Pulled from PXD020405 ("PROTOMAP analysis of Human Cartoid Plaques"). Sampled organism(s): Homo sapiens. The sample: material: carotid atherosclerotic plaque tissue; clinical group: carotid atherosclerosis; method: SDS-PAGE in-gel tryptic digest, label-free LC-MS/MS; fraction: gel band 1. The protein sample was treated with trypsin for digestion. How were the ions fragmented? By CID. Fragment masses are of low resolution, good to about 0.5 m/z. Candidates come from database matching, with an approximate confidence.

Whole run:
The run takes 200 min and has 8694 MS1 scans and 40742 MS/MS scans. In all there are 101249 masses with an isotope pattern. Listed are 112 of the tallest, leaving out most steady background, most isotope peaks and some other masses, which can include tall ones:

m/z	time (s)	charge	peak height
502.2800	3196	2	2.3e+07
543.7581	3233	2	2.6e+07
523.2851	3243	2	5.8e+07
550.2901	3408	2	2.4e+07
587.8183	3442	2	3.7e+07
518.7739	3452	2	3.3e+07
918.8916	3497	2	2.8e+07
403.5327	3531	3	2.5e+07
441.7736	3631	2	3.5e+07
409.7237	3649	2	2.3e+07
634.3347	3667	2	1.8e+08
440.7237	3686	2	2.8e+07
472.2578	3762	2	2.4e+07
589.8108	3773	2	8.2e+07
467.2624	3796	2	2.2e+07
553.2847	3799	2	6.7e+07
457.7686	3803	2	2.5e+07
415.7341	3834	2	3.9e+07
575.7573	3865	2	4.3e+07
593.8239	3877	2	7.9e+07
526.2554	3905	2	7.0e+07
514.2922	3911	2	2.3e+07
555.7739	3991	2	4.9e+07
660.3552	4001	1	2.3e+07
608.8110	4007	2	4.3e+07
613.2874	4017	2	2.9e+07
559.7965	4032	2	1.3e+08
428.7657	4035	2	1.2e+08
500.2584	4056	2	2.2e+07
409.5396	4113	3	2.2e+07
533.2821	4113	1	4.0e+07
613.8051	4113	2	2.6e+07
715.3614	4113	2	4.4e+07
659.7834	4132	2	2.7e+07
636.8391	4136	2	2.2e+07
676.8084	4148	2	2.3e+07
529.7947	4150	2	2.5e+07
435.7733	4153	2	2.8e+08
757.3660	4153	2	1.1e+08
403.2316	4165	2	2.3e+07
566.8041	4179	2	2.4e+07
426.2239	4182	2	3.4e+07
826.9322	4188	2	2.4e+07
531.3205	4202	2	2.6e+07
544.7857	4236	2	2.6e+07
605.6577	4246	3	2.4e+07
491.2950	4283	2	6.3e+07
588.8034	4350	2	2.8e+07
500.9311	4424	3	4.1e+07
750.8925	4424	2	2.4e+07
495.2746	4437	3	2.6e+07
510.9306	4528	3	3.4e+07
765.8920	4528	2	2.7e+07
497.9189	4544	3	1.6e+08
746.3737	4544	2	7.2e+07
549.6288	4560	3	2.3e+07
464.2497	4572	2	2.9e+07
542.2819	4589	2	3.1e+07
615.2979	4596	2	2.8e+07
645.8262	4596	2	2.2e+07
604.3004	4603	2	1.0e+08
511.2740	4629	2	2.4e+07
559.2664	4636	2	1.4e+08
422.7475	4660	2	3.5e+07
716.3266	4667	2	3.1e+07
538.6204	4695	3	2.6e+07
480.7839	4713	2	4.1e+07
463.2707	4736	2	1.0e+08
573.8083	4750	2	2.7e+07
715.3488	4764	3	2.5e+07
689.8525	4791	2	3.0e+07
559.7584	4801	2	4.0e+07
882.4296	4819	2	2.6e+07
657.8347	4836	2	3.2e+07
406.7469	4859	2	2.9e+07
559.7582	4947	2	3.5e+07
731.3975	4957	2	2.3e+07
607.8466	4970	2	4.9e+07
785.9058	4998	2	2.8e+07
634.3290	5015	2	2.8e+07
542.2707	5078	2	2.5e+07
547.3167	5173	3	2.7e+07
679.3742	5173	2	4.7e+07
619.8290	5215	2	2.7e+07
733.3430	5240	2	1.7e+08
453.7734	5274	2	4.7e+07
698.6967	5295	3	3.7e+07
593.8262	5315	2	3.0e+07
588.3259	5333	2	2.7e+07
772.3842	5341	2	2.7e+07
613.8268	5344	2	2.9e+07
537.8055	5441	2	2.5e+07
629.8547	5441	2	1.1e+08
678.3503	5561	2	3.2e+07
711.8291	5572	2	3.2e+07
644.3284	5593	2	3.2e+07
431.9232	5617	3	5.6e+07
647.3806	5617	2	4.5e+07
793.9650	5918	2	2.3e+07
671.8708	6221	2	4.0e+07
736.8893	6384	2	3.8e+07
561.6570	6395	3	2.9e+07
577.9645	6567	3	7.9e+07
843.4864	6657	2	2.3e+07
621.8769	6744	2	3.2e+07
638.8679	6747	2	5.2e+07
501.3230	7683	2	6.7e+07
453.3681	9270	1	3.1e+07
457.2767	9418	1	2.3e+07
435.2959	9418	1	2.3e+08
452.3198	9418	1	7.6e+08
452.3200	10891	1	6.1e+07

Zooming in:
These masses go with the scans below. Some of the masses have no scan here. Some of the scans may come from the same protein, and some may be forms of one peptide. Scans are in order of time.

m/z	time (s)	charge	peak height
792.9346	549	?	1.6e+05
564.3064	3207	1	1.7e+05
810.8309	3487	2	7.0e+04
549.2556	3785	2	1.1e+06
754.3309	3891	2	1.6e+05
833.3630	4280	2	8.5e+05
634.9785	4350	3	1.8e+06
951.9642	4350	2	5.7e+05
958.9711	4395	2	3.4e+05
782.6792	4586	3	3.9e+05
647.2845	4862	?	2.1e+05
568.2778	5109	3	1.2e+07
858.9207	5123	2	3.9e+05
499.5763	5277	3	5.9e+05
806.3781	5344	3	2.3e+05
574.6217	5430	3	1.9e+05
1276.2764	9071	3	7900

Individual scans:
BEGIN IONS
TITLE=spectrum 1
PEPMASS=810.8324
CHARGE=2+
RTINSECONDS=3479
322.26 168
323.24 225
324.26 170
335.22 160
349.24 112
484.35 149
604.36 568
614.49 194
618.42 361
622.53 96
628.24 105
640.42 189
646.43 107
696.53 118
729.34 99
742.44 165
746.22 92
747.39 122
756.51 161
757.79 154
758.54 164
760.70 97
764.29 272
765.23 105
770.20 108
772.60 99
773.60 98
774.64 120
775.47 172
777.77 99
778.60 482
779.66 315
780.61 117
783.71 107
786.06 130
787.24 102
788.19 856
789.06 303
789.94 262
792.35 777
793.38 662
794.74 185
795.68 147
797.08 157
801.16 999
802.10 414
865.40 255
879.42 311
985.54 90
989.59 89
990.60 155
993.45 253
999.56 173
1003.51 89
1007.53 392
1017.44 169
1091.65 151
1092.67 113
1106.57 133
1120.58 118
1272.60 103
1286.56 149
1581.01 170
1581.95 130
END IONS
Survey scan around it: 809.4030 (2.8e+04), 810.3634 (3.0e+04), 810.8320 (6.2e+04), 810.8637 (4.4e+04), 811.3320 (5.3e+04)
Peptide matches: no peptide assigned

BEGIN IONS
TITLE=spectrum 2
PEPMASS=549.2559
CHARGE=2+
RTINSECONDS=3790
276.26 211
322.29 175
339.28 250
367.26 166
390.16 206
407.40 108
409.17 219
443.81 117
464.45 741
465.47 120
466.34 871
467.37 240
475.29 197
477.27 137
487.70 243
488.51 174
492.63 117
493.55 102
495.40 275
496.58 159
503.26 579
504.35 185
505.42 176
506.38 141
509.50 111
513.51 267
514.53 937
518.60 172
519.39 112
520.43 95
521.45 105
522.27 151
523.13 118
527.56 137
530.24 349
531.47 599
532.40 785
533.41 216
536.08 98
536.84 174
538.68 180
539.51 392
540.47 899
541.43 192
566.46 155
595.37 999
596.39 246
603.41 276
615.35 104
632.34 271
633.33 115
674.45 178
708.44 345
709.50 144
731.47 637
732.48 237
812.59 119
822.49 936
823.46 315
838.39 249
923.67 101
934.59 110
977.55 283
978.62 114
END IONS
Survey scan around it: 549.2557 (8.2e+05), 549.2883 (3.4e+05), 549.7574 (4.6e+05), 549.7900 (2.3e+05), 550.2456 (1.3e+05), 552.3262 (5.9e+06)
Peptide matches:
- C(pam)TNLEGSFR	75%
From: Latent-transforming growth factor beta-binding protein 2 (LTBP2, Q14767), if the peptide is right
Matched peaks:
276.26 b2
322.29 y2
390.16 b3
409.17 y3
466.34 y4
467.37 y4 isotope
503.26 b4
504.35 b4 isotope
540.47 prec-H2O++
595.37 y5
596.39 y5 isotope
615.35 b5-NH3
632.34 b5
633.33 b5 isotope
708.44 y6
709.50 y6 isotope
822.49 y7
823.46 y7 isotope
923.67 y8

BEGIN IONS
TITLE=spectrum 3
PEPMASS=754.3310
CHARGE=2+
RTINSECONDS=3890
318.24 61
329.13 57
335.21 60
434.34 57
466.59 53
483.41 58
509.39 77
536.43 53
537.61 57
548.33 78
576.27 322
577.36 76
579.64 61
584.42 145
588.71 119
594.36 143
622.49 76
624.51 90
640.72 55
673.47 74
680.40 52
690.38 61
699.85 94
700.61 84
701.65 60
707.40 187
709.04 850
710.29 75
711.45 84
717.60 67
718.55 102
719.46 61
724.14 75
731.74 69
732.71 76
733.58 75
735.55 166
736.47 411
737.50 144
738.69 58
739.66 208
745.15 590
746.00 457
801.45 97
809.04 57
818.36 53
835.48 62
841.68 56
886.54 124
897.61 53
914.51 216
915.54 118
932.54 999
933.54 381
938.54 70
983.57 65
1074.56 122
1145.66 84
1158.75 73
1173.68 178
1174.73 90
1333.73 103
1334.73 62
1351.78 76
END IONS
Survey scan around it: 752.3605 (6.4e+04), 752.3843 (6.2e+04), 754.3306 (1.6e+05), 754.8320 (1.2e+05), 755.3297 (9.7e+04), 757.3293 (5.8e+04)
Peptide matches:
- (fo)-GSC(cam)SRPQLC(cam)VC(cam)R	75%
- GS(fo)C(cam)SRPQLC(cam)VC(cam)R	5%
The site of the modification is ambiguous.
From: Latent-transforming growth factor beta-binding protein 2 (LTBP2, Q14767)
Matched peaks for the leading candidate:
318.24 y2-NH3
335.21 y2
434.34 y3
548.33 a5
576.27 b5
588.71 y9++
594.36 y4
673.47 b6
690.38 y5-NH3
707.40 y5
745.15 prec-H2O++
801.45 b7
835.48 y6
886.54 a8
897.61 b8-NH3
914.51 b8
932.54 y7
933.54 y7 isotope
1074.56 b9
1145.66 a10
1158.75 y9-NH3
1173.68 b10
1174.73 b10 isotope
1333.73 b11
1334.73 b11 isotope

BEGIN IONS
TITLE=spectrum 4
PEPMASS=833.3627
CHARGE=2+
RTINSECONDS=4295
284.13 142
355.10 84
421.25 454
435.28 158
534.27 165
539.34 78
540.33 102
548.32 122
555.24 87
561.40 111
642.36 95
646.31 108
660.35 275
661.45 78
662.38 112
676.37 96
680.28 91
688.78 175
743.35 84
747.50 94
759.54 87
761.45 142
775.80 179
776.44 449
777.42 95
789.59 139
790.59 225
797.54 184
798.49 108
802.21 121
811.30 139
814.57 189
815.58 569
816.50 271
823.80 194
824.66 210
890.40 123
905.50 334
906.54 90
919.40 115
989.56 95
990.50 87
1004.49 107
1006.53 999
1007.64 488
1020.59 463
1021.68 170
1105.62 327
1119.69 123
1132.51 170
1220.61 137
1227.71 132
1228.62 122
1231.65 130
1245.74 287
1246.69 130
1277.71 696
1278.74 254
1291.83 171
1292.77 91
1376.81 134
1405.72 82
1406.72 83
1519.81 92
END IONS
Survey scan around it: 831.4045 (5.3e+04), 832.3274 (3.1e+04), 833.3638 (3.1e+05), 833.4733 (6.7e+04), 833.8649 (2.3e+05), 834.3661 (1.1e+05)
Peptide matches: not identified

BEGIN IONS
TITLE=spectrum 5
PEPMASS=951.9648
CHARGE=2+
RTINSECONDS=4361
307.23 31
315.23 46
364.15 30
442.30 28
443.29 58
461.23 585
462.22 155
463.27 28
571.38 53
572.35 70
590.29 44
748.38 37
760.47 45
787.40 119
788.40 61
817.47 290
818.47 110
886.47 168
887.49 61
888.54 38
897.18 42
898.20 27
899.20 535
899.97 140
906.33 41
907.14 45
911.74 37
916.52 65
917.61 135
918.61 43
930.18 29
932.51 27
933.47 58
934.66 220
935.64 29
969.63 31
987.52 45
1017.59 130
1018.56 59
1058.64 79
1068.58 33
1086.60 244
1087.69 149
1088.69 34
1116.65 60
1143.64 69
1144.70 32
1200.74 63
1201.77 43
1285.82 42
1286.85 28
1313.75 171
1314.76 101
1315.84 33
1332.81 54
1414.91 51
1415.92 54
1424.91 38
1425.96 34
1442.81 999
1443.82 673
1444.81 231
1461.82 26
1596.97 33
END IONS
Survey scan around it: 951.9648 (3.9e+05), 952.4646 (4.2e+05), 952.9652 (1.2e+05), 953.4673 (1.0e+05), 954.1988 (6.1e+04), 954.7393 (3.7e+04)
Peptide matches:
- VRGEESEVTVGGLEPGC(cam)K	99%
From: Tenascin-X (TNXB, P22105)
Matched peaks:
307.23 y2
364.15 y3
442.30 b4
443.29 y4-H2O
461.23 y4
462.22 y4 isotope
571.38 b5
590.29 y5
760.47 y7
787.40 b7
788.40 b7 isotope
817.47 y8
818.47 y8 isotope
886.47 b8
887.49 b8 isotope
916.52 y9
969.63 b9-H2O
987.52 b9
1017.59 y10
1018.56 y10 isotope
1058.64 a10
1068.58 b10-H2O
1086.60 b10
1087.69 b10 isotope
1116.65 y11
1143.64 b11
1144.70 b11 isotope
1200.74 b12
1201.77 b12 isotope
1285.82 a13
1313.75 b13
1314.76 b13 isotope
1332.81 y13
1424.91 b14-H2O
1425.96 b14-H2O isotope
1442.81 b14
1443.82 b14 isotope
1461.82 y14
1596.97 b16

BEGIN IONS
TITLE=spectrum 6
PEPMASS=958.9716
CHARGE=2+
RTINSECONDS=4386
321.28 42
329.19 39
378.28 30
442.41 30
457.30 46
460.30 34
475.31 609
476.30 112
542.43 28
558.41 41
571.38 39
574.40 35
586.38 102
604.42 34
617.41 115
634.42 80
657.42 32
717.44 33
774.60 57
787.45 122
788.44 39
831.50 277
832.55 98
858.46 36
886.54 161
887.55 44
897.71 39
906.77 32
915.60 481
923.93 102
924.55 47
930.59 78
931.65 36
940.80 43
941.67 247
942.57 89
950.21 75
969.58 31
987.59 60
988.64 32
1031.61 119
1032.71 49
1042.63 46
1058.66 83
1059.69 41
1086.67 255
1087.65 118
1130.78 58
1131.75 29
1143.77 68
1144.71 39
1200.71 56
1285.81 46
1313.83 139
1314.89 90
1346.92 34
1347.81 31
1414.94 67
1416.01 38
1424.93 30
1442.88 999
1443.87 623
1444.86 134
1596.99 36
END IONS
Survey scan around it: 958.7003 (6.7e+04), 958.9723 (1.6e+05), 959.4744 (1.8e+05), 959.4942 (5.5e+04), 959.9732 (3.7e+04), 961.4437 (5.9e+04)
Against scan 5, this peptide measures about 14.01 Da heavier. The peaks in common include that scan's b8, b9, b10, b11, b12, b13, b14 and b16. Moved by the same mass: that scan's y2 to 321.28, y3 to 378.28, y4 to 475.31, y5 to 604.42, y7 to 774.60.
Peptide matches:
- VRGEESEVTVGGLEPGC(pam)K	75%
From: Tenascin-X (TNXB, P22105), if the peptide is right
Matched peaks:
321.28 y2
378.28 y3
442.41 b4
457.30 y4-H2O
475.31 y4
476.30 y4 isotope
571.38 b5
586.38 y5-H2O
604.42 y5
717.44 y6
774.60 y7
787.45 b7
788.44 b7 isotope
831.50 y8
832.55 y8 isotope
858.46 a8
886.54 b8
887.55 b8 isotope
930.59 y9
931.65 y9 isotope
950.21 prec-H2O++
969.58 b9-H2O
987.59 b9
988.64 b9 isotope
1031.61 y10
1032.71 y10 isotope
1058.66 a10
1086.67 b10
1087.65 b10 isotope
1130.78 y11
1131.75 y11 isotope
1143.77 b11
1144.71 b11 isotope
1200.71 b12
1285.81 a13
1313.83 b13
1314.89 b13 isotope
1424.93 b14-H2O
1442.88 b14
1443.87 b14 isotope
1596.99 b16

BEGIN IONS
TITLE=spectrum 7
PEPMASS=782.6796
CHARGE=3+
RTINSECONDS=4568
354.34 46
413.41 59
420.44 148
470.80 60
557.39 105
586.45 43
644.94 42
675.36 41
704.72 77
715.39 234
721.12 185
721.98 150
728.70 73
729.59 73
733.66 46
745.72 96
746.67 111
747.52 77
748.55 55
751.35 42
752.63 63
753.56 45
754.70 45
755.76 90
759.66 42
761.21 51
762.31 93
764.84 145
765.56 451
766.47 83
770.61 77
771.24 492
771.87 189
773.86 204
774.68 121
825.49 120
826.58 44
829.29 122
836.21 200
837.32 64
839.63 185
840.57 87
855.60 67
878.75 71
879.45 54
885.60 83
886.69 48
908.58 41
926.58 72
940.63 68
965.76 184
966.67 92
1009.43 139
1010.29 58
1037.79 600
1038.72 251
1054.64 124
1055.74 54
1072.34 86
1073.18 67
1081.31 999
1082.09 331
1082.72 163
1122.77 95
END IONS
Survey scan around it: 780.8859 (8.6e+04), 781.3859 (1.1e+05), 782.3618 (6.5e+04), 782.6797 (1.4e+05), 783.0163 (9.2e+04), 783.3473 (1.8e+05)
Peptide matches: unidentified

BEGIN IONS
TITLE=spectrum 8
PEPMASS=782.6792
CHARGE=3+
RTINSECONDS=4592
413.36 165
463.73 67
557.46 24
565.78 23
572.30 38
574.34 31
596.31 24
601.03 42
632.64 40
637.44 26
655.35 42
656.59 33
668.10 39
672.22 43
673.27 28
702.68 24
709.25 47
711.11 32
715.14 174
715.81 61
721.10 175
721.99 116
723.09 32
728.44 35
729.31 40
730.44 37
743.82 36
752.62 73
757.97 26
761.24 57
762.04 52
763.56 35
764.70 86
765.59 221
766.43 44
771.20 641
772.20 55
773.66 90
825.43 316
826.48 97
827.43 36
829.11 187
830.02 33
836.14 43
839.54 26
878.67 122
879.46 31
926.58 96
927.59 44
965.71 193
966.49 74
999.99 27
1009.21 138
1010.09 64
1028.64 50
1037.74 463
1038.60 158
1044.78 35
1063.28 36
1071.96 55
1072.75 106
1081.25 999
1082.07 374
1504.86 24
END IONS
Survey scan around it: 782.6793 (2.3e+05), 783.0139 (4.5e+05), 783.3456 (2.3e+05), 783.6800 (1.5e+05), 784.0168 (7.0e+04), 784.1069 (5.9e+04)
Peptide matches:
- GQSGSC(pam)VDVNEC(cam)LTPGVC(cam)AHGK	90%
From: Latent-transforming growth factor beta-binding protein 2 (LTBP2, Q14767)
Matched peaks:
413.36 y8++
463.73 y9++
572.30 y5
672.22 b7-H2O
721.10 y20+++
728.44 y7
771.20 y14++
825.43 y8
826.48 y8 isotope
829.11 y15++
878.67 y16++
926.58 y9
927.59 y9 isotope
965.71 y17++
1009.21 y18++
1037.74 y19++
1081.25 y20++

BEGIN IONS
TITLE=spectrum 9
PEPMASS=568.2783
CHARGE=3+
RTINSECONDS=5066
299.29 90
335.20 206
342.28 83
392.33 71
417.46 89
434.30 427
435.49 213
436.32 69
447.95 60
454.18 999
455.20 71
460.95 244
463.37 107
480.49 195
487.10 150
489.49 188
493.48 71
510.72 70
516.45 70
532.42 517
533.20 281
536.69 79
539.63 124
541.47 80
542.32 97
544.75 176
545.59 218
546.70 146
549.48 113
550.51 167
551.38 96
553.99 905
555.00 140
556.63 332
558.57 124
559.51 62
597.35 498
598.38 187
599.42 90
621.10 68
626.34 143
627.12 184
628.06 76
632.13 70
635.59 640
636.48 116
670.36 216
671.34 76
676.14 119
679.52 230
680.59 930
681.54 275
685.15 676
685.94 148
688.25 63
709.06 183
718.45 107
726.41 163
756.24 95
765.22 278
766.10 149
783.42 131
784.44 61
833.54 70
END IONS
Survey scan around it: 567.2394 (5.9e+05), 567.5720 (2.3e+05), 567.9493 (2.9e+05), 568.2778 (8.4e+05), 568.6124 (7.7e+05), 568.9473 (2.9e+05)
Peptide matches:
- LHLVSPADSGEYVC(cam)R	99%
From: Basement membrane-specific heparan sulfate proteoglycan core protein (HSPG2, P98160)
Matched peaks:
335.20 y2
392.33 y6++
417.46 b8++
434.30 y3
460.95 b9++
463.37 b4
489.49 b10++
493.48 y8++
532.42 b5-H2O
550.51 b5
553.99 b11++
597.35 y4
598.38 y4 isotope
621.10 y11++
635.59 b12++
670.36 y12++
685.15 b13++
718.45 b7
726.41 y5
783.42 y6
784.44 y6 isotope
833.54 b8

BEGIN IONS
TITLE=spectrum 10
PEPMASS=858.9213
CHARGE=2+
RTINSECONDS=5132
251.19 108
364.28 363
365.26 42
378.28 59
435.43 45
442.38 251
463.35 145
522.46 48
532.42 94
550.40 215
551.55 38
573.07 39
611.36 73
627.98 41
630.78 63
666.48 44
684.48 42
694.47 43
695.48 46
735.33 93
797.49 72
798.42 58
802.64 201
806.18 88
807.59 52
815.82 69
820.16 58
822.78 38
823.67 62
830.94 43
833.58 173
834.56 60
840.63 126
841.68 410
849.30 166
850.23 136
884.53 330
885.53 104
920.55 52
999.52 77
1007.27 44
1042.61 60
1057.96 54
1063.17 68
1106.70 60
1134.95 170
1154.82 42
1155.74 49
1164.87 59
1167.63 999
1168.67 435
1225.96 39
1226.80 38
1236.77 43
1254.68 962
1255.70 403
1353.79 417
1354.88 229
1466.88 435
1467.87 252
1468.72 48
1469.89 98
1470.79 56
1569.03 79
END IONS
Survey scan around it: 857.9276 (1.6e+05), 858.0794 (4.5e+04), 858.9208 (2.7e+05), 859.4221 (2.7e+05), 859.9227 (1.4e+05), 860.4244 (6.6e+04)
Relative to scan 9, the neutral mass is about 14.01 Da heavier. The peaks in common include scan 9's b4, b5 and b8. Moved by the same mass, divided by the ion's charge: scan 9's y4 to 611.36, y6 to 797.49, y11++ to 627.98.
Peptide matches:
- LHLVSPADSGEYVC(pam)R	70%
From: Basement membrane-specific heparan sulfate proteoglycan core protein (HSPG2, P98160), if the peptide is right
Matched peaks:
251.19 b2
364.28 b3
365.26 b3 isotope
435.43 a4
463.35 b4
522.46 a5
532.42 b5-H2O
550.40 b5
551.55 b5 isotope
611.36 y4
627.98 y11++
797.49 y6
802.64 y14++
833.58 b8
834.56 b8 isotope
884.53 y7
885.53 y7 isotope
920.55 b9
999.52 y8
1106.70 b11
1167.63 y10
1168.67 y10 isotope
1236.77 y11-H2O
1254.68 y11
1255.70 y11 isotope
1353.79 y12
1354.88 y12 isotope
1466.88 y13
1467.87 y13 isotope

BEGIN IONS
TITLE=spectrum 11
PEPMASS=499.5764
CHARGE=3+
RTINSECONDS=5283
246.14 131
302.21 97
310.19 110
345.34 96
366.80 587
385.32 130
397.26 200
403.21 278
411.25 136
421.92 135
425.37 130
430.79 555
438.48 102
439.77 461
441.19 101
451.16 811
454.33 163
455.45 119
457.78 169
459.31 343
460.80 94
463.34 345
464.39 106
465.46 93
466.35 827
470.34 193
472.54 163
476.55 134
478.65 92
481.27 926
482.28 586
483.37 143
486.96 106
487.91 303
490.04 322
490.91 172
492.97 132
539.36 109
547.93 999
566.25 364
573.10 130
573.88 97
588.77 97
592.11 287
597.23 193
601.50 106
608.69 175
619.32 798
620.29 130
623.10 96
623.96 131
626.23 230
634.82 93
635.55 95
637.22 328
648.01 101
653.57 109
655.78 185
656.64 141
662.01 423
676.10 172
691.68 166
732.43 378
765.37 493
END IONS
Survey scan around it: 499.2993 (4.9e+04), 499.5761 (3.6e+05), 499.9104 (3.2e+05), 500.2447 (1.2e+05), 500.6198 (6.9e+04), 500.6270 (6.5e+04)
Peptide matches:
- SSEVYAQLC(cam)NVAR	99%
From: Latent-transforming growth factor beta-binding protein 2 (LTBP2, Q14767)
Matched peaks:
246.14 y2
310.19 y5++ or b6-H2O++
345.34 y3
366.80 y6++
403.21 b4
430.79 y7++
439.77 b8++
459.31 y4
466.35 y8++
547.93 y9++
566.25 b5
597.23 y10++
619.32 y5
620.29 y5 isotope
637.22 b6
662.01 y11++ or b12++
732.43 y6
765.37 b7

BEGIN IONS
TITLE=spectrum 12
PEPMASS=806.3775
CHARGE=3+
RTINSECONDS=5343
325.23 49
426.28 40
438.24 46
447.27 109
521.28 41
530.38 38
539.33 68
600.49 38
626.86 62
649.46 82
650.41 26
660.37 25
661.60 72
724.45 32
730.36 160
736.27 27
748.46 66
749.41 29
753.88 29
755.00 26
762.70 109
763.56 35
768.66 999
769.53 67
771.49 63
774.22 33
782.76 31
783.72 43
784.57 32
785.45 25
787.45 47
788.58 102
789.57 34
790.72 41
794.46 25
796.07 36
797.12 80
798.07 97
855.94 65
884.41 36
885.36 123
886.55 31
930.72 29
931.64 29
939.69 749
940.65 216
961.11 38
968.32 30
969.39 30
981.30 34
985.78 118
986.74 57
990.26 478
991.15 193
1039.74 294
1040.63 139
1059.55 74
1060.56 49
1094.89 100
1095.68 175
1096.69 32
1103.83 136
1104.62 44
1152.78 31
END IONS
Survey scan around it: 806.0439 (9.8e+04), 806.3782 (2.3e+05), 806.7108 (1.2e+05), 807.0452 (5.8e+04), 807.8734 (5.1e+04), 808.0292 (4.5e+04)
Peptide matches:
- IPQVTPADSGEYVC(cam)H(ox)VSNGAGSR	65%
From: Basement membrane-specific heparan sulfate proteoglycan core protein (HSPG2, P98160), if the peptide is right
Matched peaks:
438.24 b4
447.27 y5
730.36 y8-NH3
768.66 y22+++
855.94 y16++
885.36 b16++
939.69 y18++
985.78 b18++
990.26 y19++
1103.83 y21++
1152.78 y22++

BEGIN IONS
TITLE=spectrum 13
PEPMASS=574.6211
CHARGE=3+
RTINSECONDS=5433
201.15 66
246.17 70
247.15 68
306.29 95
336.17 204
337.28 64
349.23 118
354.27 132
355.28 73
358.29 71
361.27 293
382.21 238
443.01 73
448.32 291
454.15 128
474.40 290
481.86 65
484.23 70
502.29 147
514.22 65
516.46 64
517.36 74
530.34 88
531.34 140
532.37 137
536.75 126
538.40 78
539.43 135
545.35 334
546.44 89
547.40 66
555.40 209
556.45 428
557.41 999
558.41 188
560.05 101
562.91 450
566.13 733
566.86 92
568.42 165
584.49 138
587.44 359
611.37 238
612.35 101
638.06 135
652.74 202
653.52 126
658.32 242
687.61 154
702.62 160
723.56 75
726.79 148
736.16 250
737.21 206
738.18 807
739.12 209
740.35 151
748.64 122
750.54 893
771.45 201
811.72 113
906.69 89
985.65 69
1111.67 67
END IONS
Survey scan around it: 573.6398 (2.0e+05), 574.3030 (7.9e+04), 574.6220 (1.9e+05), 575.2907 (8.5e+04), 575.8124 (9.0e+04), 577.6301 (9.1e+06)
Peptide matches:
- LLQVTPADSGEYVC(pam)R	70%
From: Basement membrane-specific heparan sulfate proteoglycan core protein (HSPG2, P98160), if the peptide is right
Matched peaks:
306.29 y4++
349.23 y2
443.01 y7++
448.32 y3
538.40 b5-NH3
555.40 b5
556.45 b11++
584.49 y10++
611.37 y4
612.35 y4 isotope
638.06 b12++
687.61 b13++
723.56 b7
748.64 y13++
1111.67 b11

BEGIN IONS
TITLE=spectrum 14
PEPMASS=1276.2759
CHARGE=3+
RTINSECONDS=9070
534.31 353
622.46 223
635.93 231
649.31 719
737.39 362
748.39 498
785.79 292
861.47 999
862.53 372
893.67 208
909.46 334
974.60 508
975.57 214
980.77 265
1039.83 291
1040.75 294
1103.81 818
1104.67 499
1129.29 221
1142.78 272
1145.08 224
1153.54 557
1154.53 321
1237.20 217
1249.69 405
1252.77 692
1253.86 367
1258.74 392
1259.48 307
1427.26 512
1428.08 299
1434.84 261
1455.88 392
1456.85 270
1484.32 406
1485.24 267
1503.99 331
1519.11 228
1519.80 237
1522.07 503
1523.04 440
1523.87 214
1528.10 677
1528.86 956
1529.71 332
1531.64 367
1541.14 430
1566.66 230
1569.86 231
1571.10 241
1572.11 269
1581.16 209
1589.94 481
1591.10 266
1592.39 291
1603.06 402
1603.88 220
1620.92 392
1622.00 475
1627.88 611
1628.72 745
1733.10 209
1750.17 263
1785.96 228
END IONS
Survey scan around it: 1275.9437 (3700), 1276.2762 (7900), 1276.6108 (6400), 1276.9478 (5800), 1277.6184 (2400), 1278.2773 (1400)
Peptide matches:
- LSWSVAQGPFDSFVVQYEDTN(deam)GQPQALLVDGDQSK	70%
- LSWSVAQGPFDSFVVQ(deam)YEDTNGQPQALLVDGDQSK	10%
The site of the modification is ambiguous.
From: Tenascin-X (TNXB, P22105) (or a close relative)
Matched peaks for the leading candidate:
534.31 y5
635.93 y12++
649.31 y6
748.39 y7
861.47 y8
862.53 y8 isotope
974.60 y9
975.57 y9 isotope
1039.83 y19++
1129.29 b20++
1153.54 y21++
1427.26 b26++
1455.88 y14
1456.85 y14 isotope
1528.10 y28++
1589.94 b29++
1592.39 y29++
1620.92 b15
1622.00 b15 isotope
1627.88 y30++

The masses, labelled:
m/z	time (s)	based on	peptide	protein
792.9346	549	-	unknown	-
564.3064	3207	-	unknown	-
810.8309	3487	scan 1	unknown	-
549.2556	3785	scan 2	C(pam)TNLEGSFR (uncertain)	LTBP2, if the peptide is right
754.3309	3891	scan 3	(fo)-GSC(cam)SRPQLC(cam)VC(cam)R (site uncertain)	LTBP2
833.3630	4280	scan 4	unknown	-
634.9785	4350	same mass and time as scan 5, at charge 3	VRGEESEVTVGGLEPGC(cam)K	TNXB
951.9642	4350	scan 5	VRGEESEVTVGGLEPGC(cam)K	TNXB
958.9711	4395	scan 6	VRGEESEVTVGGLEPGC(pam)K (uncertain)	TNXB, if the peptide is right
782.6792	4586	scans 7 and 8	GQSGSC(pam)VDVNEC(cam)LTPGVC(cam)AHGK	LTBP2
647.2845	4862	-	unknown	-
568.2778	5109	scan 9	LHLVSPADSGEYVC(cam)R	HSPG2
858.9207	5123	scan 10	LHLVSPADSGEYVC(pam)R (uncertain)	HSPG2, if the peptide is right
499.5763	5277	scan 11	SSEVYAQLC(cam)NVAR	LTBP2
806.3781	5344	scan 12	IPQVTPADSGEYVC(cam)H(ox)VSNGAGSR (uncertain)	HSPG2, if the peptide is right
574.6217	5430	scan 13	LLQVTPADSGEYVC(pam)R (uncertain)	HSPG2, if the peptide is right
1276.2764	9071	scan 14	LSWSVAQGPFDSFVVQYEDTN(deam)GQPQALLVDGDQSK (site uncertain)	TNXB (or a close relative)

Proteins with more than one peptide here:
- Scans 3, 8 and 11: 3 peptides of Latent-transforming growth factor beta-binding protein 2 (LTBP2, Q14767). These scans cover residues 199-210, 1003-1024 and 1628-1640 of its 1821 residues. Scan 2 may belong here too.
- Scans 5 and 14: 2 peptides of Tenascin-X (TNXB, P22105). These scans cover residues 2998-3015 and 3574-3608 of its 4244 residues. 1 of the peptides could also come from a close relative. Scan 6 may belong here too.